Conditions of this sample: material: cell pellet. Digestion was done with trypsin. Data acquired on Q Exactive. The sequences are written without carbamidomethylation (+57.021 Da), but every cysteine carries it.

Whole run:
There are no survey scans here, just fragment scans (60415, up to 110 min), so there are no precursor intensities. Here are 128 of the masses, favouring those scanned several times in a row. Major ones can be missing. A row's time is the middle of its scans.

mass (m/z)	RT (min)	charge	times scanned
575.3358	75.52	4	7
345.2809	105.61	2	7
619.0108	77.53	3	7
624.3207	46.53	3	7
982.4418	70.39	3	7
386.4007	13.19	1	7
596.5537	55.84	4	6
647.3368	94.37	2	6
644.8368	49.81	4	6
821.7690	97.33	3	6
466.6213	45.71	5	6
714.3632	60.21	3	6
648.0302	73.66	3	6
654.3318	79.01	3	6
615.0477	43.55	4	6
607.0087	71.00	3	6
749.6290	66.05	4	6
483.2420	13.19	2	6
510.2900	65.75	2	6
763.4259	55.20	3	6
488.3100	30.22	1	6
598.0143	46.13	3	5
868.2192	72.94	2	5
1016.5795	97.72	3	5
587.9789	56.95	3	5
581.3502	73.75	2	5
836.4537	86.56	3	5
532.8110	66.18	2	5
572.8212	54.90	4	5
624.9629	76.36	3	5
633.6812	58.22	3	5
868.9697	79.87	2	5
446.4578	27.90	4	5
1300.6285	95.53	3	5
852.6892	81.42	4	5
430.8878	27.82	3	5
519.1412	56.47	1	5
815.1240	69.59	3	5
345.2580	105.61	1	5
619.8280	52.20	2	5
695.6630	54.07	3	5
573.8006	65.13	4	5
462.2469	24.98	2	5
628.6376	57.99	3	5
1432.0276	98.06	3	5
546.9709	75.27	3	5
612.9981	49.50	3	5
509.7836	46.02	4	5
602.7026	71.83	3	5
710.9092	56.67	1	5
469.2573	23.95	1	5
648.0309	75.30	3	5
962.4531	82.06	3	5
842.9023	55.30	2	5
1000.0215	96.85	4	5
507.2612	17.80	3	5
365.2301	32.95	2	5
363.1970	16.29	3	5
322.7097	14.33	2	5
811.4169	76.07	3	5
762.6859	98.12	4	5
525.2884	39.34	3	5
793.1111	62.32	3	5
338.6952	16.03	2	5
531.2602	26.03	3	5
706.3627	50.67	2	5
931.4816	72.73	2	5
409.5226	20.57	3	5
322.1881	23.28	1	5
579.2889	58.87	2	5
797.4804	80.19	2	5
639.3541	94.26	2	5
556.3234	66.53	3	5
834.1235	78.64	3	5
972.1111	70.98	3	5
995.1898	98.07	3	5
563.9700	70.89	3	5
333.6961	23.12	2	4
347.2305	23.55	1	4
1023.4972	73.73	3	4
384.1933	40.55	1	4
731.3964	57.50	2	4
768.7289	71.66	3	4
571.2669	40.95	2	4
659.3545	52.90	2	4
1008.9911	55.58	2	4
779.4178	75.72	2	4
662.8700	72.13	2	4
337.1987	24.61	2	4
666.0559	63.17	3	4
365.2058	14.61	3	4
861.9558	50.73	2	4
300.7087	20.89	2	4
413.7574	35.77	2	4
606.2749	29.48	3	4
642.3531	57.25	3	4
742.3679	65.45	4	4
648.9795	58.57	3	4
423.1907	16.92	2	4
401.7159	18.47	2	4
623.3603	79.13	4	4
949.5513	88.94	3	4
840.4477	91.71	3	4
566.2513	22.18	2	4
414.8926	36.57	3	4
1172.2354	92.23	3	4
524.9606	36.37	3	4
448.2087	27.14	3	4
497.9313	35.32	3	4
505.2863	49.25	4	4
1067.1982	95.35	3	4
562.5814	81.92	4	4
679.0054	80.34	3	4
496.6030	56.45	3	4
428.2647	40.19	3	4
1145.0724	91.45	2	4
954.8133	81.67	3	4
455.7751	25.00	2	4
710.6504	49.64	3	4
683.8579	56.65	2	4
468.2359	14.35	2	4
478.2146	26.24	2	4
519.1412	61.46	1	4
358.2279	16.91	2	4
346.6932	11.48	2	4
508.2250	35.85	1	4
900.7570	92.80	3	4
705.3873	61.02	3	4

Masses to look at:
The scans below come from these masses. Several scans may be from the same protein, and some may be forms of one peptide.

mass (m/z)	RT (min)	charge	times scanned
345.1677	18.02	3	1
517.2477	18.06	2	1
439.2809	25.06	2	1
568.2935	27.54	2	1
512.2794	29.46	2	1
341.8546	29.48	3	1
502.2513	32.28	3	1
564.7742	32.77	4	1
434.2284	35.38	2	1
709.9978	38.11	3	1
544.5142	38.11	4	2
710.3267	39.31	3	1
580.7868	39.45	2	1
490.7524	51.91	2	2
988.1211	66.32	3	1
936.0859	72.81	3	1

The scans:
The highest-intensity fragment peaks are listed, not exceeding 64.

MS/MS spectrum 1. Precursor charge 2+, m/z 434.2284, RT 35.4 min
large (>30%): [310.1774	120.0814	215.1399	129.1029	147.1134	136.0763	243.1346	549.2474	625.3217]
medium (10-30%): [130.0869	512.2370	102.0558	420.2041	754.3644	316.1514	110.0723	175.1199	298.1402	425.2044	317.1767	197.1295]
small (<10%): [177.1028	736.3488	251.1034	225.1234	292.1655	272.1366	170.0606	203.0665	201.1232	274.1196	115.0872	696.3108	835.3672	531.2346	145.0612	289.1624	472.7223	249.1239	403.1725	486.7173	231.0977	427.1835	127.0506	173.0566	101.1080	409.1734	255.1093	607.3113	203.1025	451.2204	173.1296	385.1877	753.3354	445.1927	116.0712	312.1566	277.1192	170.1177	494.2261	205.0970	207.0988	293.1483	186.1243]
Fragment ions: 147.1134 is y1+, 310.1774 is y2+, 425.2044 is y3+, 512.2370 is y4+, 625.3217 is y5+, 754.3644 is y6+, 243.1346 is b2+, 129.1029 is y1-H2O+, 130.0869 is y1-NH3+, 292.1655 is y2-H2O+, 293.1483 is y2-NH3+, 494.2261 is y4-H2O+, 607.3113 is y5-H2O+, 736.3488 is y6-H2O+, 225.1234 is b2-H2O+, 215.1399 is a2+, 173.1296 is int(LS-CO), 201.1232 is int(LS), 203.0665 is int(SD), 298.1402 is int(LSD-H2O), 316.1514 is int(LSD), 445.1927 is int(ELSD), 101.1080 is immonium K, 102.0558 is immonium E, 136.0763 is immonium Y
Proposed peptides: {"IELSDYK": "99%"}
Protein: Outer membrane lipoprotein-sorting protein (FUT82_07070, A0AAE6ITR9, Treponema phagedenis)

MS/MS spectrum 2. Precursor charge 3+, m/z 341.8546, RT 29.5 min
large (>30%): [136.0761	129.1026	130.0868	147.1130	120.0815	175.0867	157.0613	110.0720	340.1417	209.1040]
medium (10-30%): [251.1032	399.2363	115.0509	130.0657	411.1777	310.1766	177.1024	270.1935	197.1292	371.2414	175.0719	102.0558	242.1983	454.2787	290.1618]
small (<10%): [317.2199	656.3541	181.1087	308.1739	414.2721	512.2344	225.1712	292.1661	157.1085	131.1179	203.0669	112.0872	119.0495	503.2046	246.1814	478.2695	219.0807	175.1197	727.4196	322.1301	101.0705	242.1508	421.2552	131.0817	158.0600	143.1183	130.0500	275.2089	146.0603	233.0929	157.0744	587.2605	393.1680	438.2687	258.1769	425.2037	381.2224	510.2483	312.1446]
Against scan 1, the neutral mass is about 156.10 Da heavier. The peaks in common include scan 1's y1+, y2+, y3+ and y4+. Shifted by that mass: scan 1's b2+ to 399.2363 (b3+ here).
Fragment ions: 147.1130 is y1+, 310.1766 is y2+, 425.2037 is y3+, 512.2344 is y4+, 270.1935 is b2+, 399.2363 is b3+, 129.1026 is y1-H2O+, 130.0868 is y1-NH3+, 292.1661 is y2-H2O+, 381.2224 is b3-H2O+, 242.1983 is a2+, 371.2414 is a3+, 102.0558 is immonium E, 112.0872 is immonium R-NH3, 136.0761 is immonium Y
Proposed peptides: {"RIELSDYK": "99%"}
Protein: Outer membrane lipoprotein-sorting protein (FUT82_07070, A0AAE6ITR9, Treponema phagedenis)

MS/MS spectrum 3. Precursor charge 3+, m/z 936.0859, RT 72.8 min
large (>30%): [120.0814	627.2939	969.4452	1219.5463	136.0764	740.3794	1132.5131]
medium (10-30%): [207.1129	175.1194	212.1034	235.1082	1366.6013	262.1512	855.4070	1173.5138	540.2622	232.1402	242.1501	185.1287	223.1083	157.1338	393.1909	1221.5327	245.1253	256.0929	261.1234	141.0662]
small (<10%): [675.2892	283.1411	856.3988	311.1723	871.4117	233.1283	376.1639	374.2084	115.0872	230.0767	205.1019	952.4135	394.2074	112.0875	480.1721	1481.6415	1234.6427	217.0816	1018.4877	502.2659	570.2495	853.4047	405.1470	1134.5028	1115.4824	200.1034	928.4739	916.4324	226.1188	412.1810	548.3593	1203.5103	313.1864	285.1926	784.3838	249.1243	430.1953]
Fragment ions: 175.1194 is y1+, 262.1512 is y2+, 393.1909 is y3+, 540.2622 is y4+, 627.2939 is y5+, 740.3794 is y6+, 855.4070 is y7+, 969.4452 is y8+, 1132.5131 is y9+, 1219.5463 is y10+, 1366.6013 is y11+, 1481.6415 is y12+, 185.1287 is b2+, 242.1501 is b3+, 313.1864 is b4+, 245.1253 is y2-NH3+, 376.1639 is y3-NH3+, 952.4135 is y8-NH3+, 1115.4824 is y9-NH3+, 675.2892 is y11-NH3++, 784.3838 is b9-H2O+, 871.4117 is b10-H2O+, 1018.4877 is b11-H2O+, 157.1338 is a2+, 285.1926 is a4+, 200.1034 is int(AGA), 207.1129 is int(SF-CO), 217.0816 is int(TD), 230.0767 is int(ND), 235.1082 is int(SF), 405.1470 is int(MGTD), 430.1953 is int(NDIS), 480.1721 is int(SYND), 112.0875 is immonium R-NH3, 120.0814 is immonium F, 136.0764 is immonium Y
Proposed peptides: {"IAGATEGTTSFMGTDFSYNDISFMSR": "99%"}
Protein: Outer membrane lipoprotein-sorting protein (FUT82_07070, A0AAE6ITR9, Treponema phagedenis)

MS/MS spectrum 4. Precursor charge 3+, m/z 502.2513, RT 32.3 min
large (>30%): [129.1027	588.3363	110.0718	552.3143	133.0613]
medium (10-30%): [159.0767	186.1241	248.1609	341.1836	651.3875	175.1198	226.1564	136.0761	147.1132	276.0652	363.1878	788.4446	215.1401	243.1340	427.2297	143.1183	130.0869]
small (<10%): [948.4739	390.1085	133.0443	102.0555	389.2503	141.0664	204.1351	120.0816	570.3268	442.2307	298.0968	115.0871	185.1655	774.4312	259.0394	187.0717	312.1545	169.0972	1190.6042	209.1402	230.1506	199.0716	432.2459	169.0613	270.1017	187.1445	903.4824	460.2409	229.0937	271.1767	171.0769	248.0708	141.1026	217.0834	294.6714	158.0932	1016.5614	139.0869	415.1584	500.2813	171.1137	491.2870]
Fragment ions: 147.1132 is y1+, 248.1609 is y2+, 363.1878 is y3+, 491.2870 is y4+, 588.3363 is y5+, 294.6714 is y5++, 774.4312 is y7+, 903.4824 is y8+, 1016.5614 is y9+, 276.0652 is b2+, 390.1085 is b3+, 129.1027 is y1-H2O+, 130.0869 is y1-NH3+, 230.1506 is y2-H2O+, 570.3268 is y5-H2O+, 248.0708 is a2+, 341.1836 is int(PKD), 442.2307 is int(PKDT), 102.0555 is immonium E, 133.0443 is immonium C(cam)
Proposed peptides: {"DCNVIESVPKDTK": "99%"}
Protein: Outer membrane lipoprotein-sorting protein (FUT82_07070, A0AAE6ITR9, Treponema phagedenis)

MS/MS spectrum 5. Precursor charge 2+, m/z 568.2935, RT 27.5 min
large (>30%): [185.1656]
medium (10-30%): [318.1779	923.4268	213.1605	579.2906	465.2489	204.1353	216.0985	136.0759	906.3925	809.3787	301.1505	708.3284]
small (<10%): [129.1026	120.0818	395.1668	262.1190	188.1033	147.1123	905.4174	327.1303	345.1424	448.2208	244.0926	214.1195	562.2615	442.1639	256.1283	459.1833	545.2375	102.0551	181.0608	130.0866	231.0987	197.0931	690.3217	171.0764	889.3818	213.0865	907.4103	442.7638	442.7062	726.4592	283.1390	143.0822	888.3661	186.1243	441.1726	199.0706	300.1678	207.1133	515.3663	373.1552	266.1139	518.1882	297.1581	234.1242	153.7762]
Fragment ions: 147.1123 is y1+, 204.1353 is y2+, 318.1779 is y3+, 465.2489 is y4+, 579.2906 is y5+, 708.3284 is y6+, 809.3787 is y7+, 923.4268 is y8+, 213.1605 is b2+, 129.1026 is y1-H2O+, 130.0866 is y1-NH3+, 186.1243 is y2-H2O+, 300.1678 is y3-H2O+, 301.1505 is y3-NH3+, 448.2208 is y4-NH3+, 562.2615 is y5-NH3+, 690.3217 is y6-H2O+, 905.4174 is y8-H2O+, 906.3925 is y8-NH3+, 185.1656 is a2+, 188.1033 is int(NT-CO), 213.0865 is int(TE-H2O), 214.1195 is int(VN), 216.0985 is int(NT), 231.0987 is int(TE), 234.1242 is int(NF-CO), 244.0926 is int(EN), 262.1190 is int(NF), 327.1303 is int(NTE-H2O), 345.1424 is int(NTE), 459.1833 is int(NTEN), 102.0551 is immonium E, 120.0818 is immonium F
Proposed peptides: {"IVNTENFNGK": "99%"}
Protein: Outer membrane lipoprotein-sorting protein (FUT82_07070, A0AAE6ITR9, Treponema phagedenis)

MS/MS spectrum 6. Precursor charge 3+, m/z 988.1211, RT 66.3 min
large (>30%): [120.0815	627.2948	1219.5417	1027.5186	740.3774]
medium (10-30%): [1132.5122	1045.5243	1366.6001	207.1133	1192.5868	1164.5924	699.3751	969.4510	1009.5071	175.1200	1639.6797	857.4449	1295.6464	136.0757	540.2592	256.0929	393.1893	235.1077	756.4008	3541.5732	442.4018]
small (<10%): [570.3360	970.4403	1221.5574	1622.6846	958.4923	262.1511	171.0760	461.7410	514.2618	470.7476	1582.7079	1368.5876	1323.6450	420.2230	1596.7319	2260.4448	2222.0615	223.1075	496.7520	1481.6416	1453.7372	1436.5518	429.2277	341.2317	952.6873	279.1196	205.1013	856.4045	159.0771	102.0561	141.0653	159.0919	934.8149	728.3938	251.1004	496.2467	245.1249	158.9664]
Relative to scan 3, the neutral mass is about 156.11 Da heavier. The peaks in common include that scan's y4+, y5+, y6+, y8+, y9+, y10+, y11+ and y12+. Moved by the same mass: that scan's b2+ to 341.2317 (b3+ here).
Fragment ions: 175.1200 is y1+, 262.1511 is y2+, 393.1893 is y3+, 540.2592 is y4+, 627.2948 is y5+, 740.3774 is y6+, 969.4510 is y8+, 1132.5122 is y9+, 1219.5417 is y10+, 1366.6001 is y11+, 1481.6416 is y12+, 1582.7079 is y13+, 1639.6797 is y14+, 341.2317 is b3+, 570.3360 is b6+, 699.3751 is b7+, 756.4008 is b8+, 857.4449 is b9+, 429.2277 is b9++, 958.4923 is b10+, 1045.5243 is b11+, 1192.5868 is b12+, 1323.6450 is b13+, 1596.7319 is b16+, 245.1249 is y2-NH3+, 1622.6846 is y14-NH3+, 420.2230 is b9-H2O++, 470.7476 is b10-H2O++, 1027.5186 is b11-H2O+, 514.2618 is b11-H2O++, 1295.6464 is a13+, 141.0653 is int(GT-H2O), 159.0771 is int(GT), 207.1133 is int(SF-CO), 223.1075 is int(SY-CO), 235.1077 is int(SF), 251.1004 is int(SY), 102.0561 is immonium E, 120.0815 is immonium F, 136.0757 is immonium Y
Proposed peptides: {"RIAGATEGTTSFMGTDFSYNDISFMSR": "99%"}
Protein: Outer membrane lipoprotein-sorting protein (FUT82_07070, A0AAE6ITR9, Treponema phagedenis)

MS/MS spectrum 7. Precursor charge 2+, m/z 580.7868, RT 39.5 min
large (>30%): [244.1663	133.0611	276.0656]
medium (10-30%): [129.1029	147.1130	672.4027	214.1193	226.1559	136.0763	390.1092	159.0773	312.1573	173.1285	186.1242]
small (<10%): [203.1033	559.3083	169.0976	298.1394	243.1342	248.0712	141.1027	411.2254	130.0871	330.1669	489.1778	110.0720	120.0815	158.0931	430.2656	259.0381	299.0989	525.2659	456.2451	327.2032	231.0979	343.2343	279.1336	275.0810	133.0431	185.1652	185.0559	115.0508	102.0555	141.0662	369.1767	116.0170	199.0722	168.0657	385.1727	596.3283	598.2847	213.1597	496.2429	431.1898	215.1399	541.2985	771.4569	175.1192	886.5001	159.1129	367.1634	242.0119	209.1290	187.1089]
Compared with scan 4, this peptide measures about 344.17 Da lighter. Shared peaks include scan 4's b2+, b3+ and y1+. Moved by the same mass: scan 4's y5+ to 244.1663 (y2+ here), y7+ to 430.2656 (y4+ here), y8+ to 559.3083 (y5+ here).
Fragment ions: 147.1130 is y1+, 244.1663 is y2+, 343.2343 is y3+, 430.2656 is y4+, 559.3083 is y5+, 771.4569 is y7+, 276.0656 is b2+, 390.1092 is b3+, 489.1778 is b4+, 129.1029 is y1-H2O+, 130.0871 is y1-NH3+, 226.1559 is y2-H2O+, 541.2985 is y5-H2O+, 248.0712 is a2+, 159.1129 is int(SV-CO), 169.0976 is int(SV-H2O), 185.1652 is int(VI-CO), 186.1242 is int(NV-CO), 187.1089 is int(SV), 213.1597 is int(VI), 214.1193 is int(NV), 215.1399 is int(IE-CO), 243.1342 is int(IE), 275.0810 is int(CN), 312.1573 is int(IES-H2O), 327.2032 is int(NVI), 330.1669 is int(IES), 456.2451 is int(NVIE), 102.0555 is immonium E, 133.0431 is immonium C(cam)
Proposed peptides: {"DCNVIESVPK": "99%"}
Protein: Outer membrane lipoprotein-sorting protein (FUT82_07070, A0AAE6ITR9, Treponema phagedenis)

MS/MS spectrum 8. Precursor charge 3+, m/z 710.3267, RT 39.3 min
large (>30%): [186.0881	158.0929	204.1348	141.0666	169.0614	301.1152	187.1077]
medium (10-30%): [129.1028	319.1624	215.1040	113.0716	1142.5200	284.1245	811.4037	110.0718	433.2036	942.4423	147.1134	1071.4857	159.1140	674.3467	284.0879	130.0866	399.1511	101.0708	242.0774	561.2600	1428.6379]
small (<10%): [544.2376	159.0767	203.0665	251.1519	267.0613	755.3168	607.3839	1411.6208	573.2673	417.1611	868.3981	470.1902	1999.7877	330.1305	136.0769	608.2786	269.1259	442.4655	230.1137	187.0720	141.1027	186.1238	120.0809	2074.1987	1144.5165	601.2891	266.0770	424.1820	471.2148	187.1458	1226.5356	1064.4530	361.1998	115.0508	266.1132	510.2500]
Fragment ions: 147.1134 is y1+, 204.1348 is y2+, 319.1624 is y3+, 433.2036 is y4+, 561.2600 is y5+, 674.3467 is y6+, 811.4037 is y7+, 942.4423 is y8+, 1071.4857 is y9+, 1142.5200 is y10+, 1428.6379 is y13+, 186.0881 is b2+, 301.1152 is b3+, 129.1028 is y1-H2O+, 130.0866 is y1-NH3+, 186.1238 is y2-H2O+, 187.1077 is y2-NH3+, 544.2376 is y5-NH3+, 1411.6208 is y13-NH3+, 169.0614 is b2-NH3+, 284.0879 is b3-NH3+, 158.0929 is a2+, 141.0666 is int(GT-H2O), 159.0767 is int(GT), 187.0720 is int(AD), 203.0665 is int(DS), 215.1040 is int(DV), 230.1137 is int(TQ), 251.1519 is int(HL), 330.1305 is int(DVD), 417.1611 is int(DVDS), 510.2500 is int(MHLQ), 101.0708 is immonium Q, 110.0718 is immonium H
Proposed peptides: {"NADVDSVGTQAEMHLQNN[Deamidated]GK": "99%"}
Protein: Outer membrane lipoprotein-sorting protein (FUT82_07070, A0AAE6ITR9, Treponema phagedenis)

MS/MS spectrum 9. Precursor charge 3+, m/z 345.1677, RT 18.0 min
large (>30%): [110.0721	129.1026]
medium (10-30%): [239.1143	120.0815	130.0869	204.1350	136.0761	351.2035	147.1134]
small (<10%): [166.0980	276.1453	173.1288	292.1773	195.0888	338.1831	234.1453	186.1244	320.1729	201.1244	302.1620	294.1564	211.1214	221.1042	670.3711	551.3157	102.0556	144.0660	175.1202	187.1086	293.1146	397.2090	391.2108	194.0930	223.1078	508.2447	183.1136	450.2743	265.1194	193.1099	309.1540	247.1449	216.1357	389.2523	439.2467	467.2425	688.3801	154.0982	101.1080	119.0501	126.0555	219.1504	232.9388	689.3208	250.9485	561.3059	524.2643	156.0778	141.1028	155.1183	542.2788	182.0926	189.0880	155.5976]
Fragment ions: 147.1134 is y1+, 234.1453 is y2+, 397.2090 is y3+, 689.3208 is y5+, 508.2447 is b4+, 129.1026 is y1-H2O+, 130.0869 is y1-NH3+, 216.1357 is y2-H2O+, 189.0880 is a2+, 101.1080 is immonium K, 102.0556 is immonium E, 136.0761 is immonium Y
Proposed peptides: {"DTKYEYSK": "98%"}
Protein: Outer membrane lipoprotein-sorting protein (FUT82_07070, A0AAE6ITR9, Treponema phagedenis)

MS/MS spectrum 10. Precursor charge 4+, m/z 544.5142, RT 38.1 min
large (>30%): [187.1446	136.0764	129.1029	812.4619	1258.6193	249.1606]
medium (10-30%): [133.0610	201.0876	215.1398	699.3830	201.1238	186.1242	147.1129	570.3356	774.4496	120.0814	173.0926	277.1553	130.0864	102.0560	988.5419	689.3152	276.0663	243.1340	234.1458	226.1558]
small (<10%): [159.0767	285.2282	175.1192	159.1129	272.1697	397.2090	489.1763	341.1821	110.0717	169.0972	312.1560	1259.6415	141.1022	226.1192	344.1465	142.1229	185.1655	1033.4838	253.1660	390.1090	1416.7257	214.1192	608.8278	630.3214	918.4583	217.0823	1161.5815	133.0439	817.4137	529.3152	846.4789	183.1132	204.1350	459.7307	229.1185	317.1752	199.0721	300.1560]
Against scan 4, the neutral mass is about 670.30 Da heavier. Recurring here: that scan's b2+, b3+ and y1+. Shifted by that mass: scan 4's y2+ to 918.4583 (y7+ here), y3+ to 1033.4838 (y8+ here), y4+ to 1161.5815 (y9+ here).
Fragment ions: 147.1129 is y1+, 234.1458 is y2+, 397.2090 is y3+, 689.3152 is y5+, 817.4137 is y6+, 918.4583 is y7+, 459.7307 is y7++, 1033.4838 is y8+, 1161.5815 is y9+, 276.0663 is b2+, 390.1090 is b3+, 489.1763 is b4+, 129.1029 is y1-H2O+, 130.0864 is y1-NH3+, 341.1821 is int(PKD), 102.0560 is immonium E, 133.0439 is immonium C(cam), 136.0764 is immonium Y
Proposed peptides: {"DCNVIESVPKDTKYEYSK": "99%"}
Protein: Outer membrane lipoprotein-sorting protein (FUT82_07070, A0AAE6ITR9, Treponema phagedenis)

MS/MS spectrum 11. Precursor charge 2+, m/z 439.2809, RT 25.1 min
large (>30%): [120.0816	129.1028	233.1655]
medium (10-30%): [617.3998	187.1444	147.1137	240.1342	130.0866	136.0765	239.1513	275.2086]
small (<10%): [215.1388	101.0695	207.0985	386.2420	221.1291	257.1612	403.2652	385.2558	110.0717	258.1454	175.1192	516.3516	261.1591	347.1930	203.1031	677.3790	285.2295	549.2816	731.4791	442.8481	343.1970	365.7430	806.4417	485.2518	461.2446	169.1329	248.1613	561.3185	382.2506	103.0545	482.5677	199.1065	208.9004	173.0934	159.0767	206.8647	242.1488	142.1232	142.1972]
Fragment ions: 147.1137 is y1+, 275.2086 is y2+, 403.2652 is y3+, 516.3516 is y4+, 617.3998 is y5+, 365.7430 is y6++, 261.1591 is b2+, 129.1028 is y1-H2O+, 130.0866 is y1-NH3+, 385.2558 is y3-H2O+, 386.2420 is y3-NH3+, 233.1655 is a2+, 187.1444 is int(LT-CO), 215.1388 is int(LT), 242.1488 is int(IQ), 257.1612 is int(QK), 343.1970 is int(TIQ), 120.0816 is immonium F
Proposed peptides: {"FLTIQKK": "95%"}
Protein: Outer membrane lipoprotein-sorting protein (FUT82_07070, A0AAE6ITR9, Treponema phagedenis)

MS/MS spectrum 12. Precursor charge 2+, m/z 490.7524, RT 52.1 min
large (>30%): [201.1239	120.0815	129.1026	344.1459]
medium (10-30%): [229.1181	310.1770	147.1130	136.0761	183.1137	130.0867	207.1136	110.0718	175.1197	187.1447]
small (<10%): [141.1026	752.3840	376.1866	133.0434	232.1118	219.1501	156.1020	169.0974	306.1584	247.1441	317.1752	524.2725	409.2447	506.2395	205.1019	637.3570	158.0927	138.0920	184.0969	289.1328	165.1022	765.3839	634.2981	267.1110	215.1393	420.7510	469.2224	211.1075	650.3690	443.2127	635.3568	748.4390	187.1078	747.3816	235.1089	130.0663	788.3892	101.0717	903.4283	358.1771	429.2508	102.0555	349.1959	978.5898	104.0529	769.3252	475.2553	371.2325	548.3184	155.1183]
Fragment ions: 147.1130 is y1+, 310.1770 is y2+, 409.2447 is y3+, 524.2725 is y4+, 637.3570 is y5+, 752.3840 is y6+, 229.1181 is b2+, 344.1459 is b3+, 129.1026 is y1-H2O+, 130.0867 is y1-NH3+, 211.1075 is b2-H2O+, 201.1239 is a2+, 443.2127 is int(DLDV), 136.0761 is immonium Y
Proposed peptides: {"DLDLDVYK": "99%"}
Protein: Outer membrane lipoprotein-sorting protein (FUT82_07070, A0AAE6ITR9, Treponema phagedenis)

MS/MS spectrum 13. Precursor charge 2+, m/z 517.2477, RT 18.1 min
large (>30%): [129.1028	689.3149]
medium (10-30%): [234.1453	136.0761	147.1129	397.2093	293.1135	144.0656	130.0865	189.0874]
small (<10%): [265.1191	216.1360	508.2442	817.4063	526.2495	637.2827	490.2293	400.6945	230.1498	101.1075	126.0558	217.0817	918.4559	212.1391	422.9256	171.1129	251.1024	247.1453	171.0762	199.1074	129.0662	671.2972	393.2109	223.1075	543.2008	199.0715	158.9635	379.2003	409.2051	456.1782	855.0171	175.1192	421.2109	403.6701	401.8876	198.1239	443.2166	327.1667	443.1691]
The same neutral mass as scan 9, in a different charge state and at about the same time. Recurring here: scan 9's b4+, y1+, y2+, y3+ and y5+.
Fragment ions: 147.1129 is y1+, 234.1453 is y2+, 397.2093 is y3+, 526.2495 is y4+, 689.3149 is y5+, 817.4063 is y6+, 409.2051 is y6++, 918.4559 is y7+, 217.0817 is b2+, 508.2442 is b4+, 637.2827 is b5+, 129.1028 is y1-H2O+, 130.0865 is y1-NH3+, 216.1360 is y2-H2O+, 379.2003 is y3-H2O+, 671.2972 is y5-H2O+, 400.6945 is y6-NH3++, 199.0715 is b2-H2O+, 327.1667 is b3-H2O+, 490.2293 is b4-H2O+, 189.0874 is a2+, 212.1391 is int(TK-H2O), 223.1075 is int(YS-CO), 230.1498 is int(TK), 251.1024 is int(YS), 265.1191 is int(YE-CO), 293.1135 is int(YE), 393.2109 is int(TKY), 421.2109 is int(KYE), 456.1782 is int(YEY), 101.1075 is immonium K, 136.0761 is immonium Y
Proposed peptides: {"DTKYEYSK": "99%"}
Protein: Outer membrane lipoprotein-sorting protein (FUT82_07070, A0AAE6ITR9, Treponema phagedenis)

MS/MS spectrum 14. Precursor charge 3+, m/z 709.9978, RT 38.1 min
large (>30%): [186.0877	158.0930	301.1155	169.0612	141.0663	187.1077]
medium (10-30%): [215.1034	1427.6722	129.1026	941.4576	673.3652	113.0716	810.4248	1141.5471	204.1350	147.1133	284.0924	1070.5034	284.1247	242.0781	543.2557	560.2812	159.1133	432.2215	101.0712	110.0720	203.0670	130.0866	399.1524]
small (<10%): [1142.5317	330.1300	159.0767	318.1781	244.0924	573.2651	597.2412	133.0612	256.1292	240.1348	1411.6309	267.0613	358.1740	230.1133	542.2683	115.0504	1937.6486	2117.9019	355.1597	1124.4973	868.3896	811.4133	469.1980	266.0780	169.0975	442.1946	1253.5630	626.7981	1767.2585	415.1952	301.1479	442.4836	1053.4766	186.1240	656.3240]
Compared with scan 8, this peptide measures about 0.99 Da lighter. Recurring here: scan 8's b2+, b3+, y1+ and y2+. Shifted by that mass: scan 8's y3+ to 318.1781, y4+ to 432.2215, y5+ to 560.2812, y6+ to 673.3652, y7+ to 810.4248.
Fragment ions: 147.1133 is y1+, 204.1350 is y2+, 318.1781 is y3+, 432.2215 is y4+, 560.2812 is y5+, 673.3652 is y6+, 810.4248 is y7+, 941.4576 is y8+, 1070.5034 is y9+, 1141.5471 is y10+, 1427.6722 is y13+, 186.0877 is b2+, 301.1155 is b3+, 129.1026 is y1-H2O+, 130.0866 is y1-NH3+, 186.1240 is y2-H2O+, 187.1077 is y2-NH3+, 301.1479 is y3-NH3+, 415.1952 is y4-NH3+, 543.2557 is y5-NH3+, 1053.4766 is y9-NH3+, 626.7981 is y11-NH3++, 169.0612 is b2-NH3+, 284.0924 is b3-NH3+, 158.0930 is a2+, 141.0663 is int(GT-H2O), 159.0767 is int(GT), 203.0670 is int(DS), 215.1034 is int(DV), 230.1133 is int(TQ), 330.1300 is int(DVD), 358.1740 is int(GTQA), 101.0712 is immonium Q, 110.0720 is immonium H
Proposed peptides: {"NADVDSVGTQAEMHLQNNGK": "99%"}
Protein: Outer membrane lipoprotein-sorting protein (FUT82_07070, A0AAE6ITR9, Treponema phagedenis)

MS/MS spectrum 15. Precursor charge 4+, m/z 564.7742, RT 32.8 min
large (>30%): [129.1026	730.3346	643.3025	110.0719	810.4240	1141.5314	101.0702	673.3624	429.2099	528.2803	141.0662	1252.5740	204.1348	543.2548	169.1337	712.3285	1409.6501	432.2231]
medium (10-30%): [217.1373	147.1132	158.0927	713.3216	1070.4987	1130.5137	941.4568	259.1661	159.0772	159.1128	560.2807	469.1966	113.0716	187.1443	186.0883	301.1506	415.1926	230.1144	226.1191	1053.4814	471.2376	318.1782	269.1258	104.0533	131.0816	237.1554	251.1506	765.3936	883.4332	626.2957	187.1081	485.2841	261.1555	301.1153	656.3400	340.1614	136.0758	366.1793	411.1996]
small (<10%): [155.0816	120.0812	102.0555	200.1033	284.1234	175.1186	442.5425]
Compared with scan 14, this peptide measures about 128.10 Da heavier. The peaks in common include scan 14's y3+, y4+, y5+, y6+, y7+, y8+, y9+ and y10+. Moved by the same mass: scan 14's b3+ to 429.2099 (b4+ here).
Fragment ions: 147.1132 is y1+, 204.1348 is y2+, 318.1782 is y3+, 432.2231 is y4+, 560.2807 is y5+, 673.3624 is y6+, 810.4240 is y7+, 941.4568 is y8+, 471.2376 is y8++, 1070.4987 is y9+, 1141.5314 is y10+, 429.2099 is b4+, 528.2803 is b5+, 643.3025 is b6+, 730.3346 is b7+, 129.1026 is y1-H2O+, 187.1081 is y2-NH3+, 301.1506 is y3-NH3+, 415.1926 is y4-NH3+, 543.2548 is y5-NH3+, 656.3400 is y6-NH3+, 1053.4814 is y9-NH3+, 1252.5740 is y11-NH3+, 626.2957 is y11-H2O++, 1409.6501 is y13-H2O+, 226.1191 is b2-NH3+, 113.0716 is b2-H2O++, 411.1996 is b4-H2O+, 712.3285 is b7-H2O+, 713.3216 is b7-NH3+, 131.0816 is int(GT-CO), 141.0662 is int(GT-H2O), 158.0927 is int(NA-CO), 159.0772 is int(GT), 186.0883 is int(NA), 200.1033 is int(QA), 230.1144 is int(TQ), 251.1506 is int(HL), 301.1153 is int(NAD), 101.0702 is immonium Q, 102.0555 is immonium E, 104.0533 is immonium M, 110.0719 is immonium H
Proposed peptides: {"KNADVDSVGTQAEMHLQNNGK": "99%"}
Protein: Outer membrane lipoprotein-sorting protein (FUT82_07070, A0AAE6ITR9, Treponema phagedenis)

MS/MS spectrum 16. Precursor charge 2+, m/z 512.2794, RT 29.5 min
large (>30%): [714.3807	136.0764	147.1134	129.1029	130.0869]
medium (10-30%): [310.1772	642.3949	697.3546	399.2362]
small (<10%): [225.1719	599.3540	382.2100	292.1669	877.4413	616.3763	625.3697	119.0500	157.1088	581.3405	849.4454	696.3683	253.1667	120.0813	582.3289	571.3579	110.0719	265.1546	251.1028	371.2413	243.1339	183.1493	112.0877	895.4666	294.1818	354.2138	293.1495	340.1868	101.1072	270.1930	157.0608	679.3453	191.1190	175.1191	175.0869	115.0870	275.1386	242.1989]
Same neutral mass as scan 2, at another charge and at about the same time. Recurring here: scan 2's b2+, b3+, y1+ and y2+.
Fragment ions: 147.1134 is y1+, 310.1772 is y2+, 270.1930 is b2+, 399.2362 is b3+, 599.3540 is b5+, 714.3807 is b6+, 877.4413 is b7+, 129.1029 is y1-H2O+, 130.0869 is y1-NH3+, 292.1669 is y2-H2O+, 293.1495 is y2-NH3+, 849.4454 is y7-H2O+, 253.1667 is b2-NH3+, 382.2100 is b3-NH3+, 581.3405 is b5-H2O+, 582.3289 is b5-NH3+, 696.3683 is b6-H2O+, 697.3546 is b6-NH3+, 242.1989 is a2+, 371.2413 is a3+, 571.3579 is a5+, 243.1339 is int(IE), 101.1072 is immonium K, 112.0877 is immonium R-NH3, 136.0764 is immonium Y
Proposed peptides: {"RIELSDYK": "99%"}
Protein: Outer membrane lipoprotein-sorting protein (FUT82_07070, A0AAE6ITR9, Treponema phagedenis)

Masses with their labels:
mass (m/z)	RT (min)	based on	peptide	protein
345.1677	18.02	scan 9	DTKYEYSK	Outer membrane lipoprotein-sorting protein (A0AAE6ITR9)
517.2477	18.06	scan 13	DTKYEYSK	Outer membrane lipoprotein-sorting protein (A0AAE6ITR9)
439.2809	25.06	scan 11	FLTIQKK	Outer membrane lipoprotein-sorting protein (A0AAE6ITR9)
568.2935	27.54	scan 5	IVNTENFNGK	Outer membrane lipoprotein-sorting protein (A0AAE6ITR9)
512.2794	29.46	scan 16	RIELSDYK	Outer membrane lipoprotein-sorting protein (A0AAE6ITR9)
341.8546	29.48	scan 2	RIELSDYK	Outer membrane lipoprotein-sorting protein (A0AAE6ITR9)
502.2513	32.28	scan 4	DCNVIESVPKDTK	Outer membrane lipoprotein-sorting protein (A0AAE6ITR9)
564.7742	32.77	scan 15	KNADVDSVGTQAEMHLQNNGK	Outer membrane lipoprotein-sorting protein (A0AAE6ITR9)
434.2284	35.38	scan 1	IELSDYK	Outer membrane lipoprotein-sorting protein (A0AAE6ITR9)
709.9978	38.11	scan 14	NADVDSVGTQAEMHLQNNGK	Outer membrane lipoprotein-sorting protein (A0AAE6ITR9)
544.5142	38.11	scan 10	DCNVIESVPKDTKYEYSK	Outer membrane lipoprotein-sorting protein (A0AAE6ITR9)
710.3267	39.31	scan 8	NADVDSVGTQAEMHLQNN[Deamidated]GK	Outer membrane lipoprotein-sorting protein (A0AAE6ITR9)
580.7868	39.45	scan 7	DCNVIESVPK	Outer membrane lipoprotein-sorting protein (A0AAE6ITR9)
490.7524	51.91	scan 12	DLDLDVYK	Outer membrane lipoprotein-sorting protein (A0AAE6ITR9)
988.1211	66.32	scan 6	RIAGATEGTTSFMGTDFSYNDISFMSR	Outer membrane lipoprotein-sorting protein (A0AAE6ITR9)
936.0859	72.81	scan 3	IAGATEGTTSFMGTDFSYNDISFMSR	Outer membrane lipoprotein-sorting protein (A0AAE6ITR9)

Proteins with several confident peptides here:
- Scans 1, 2, 3, 4, 5, 6, 7, 8, 9, 10, 11, 12, 13, 14, 15 and 16: 13 peptides of Outer membrane lipoprotein-sorting protein (FUT82_07070, A0AAE6ITR9, Treponema phagedenis). These scans cover residues 32-52, 88-94, 112-174 and 201-208 of its 257 residues.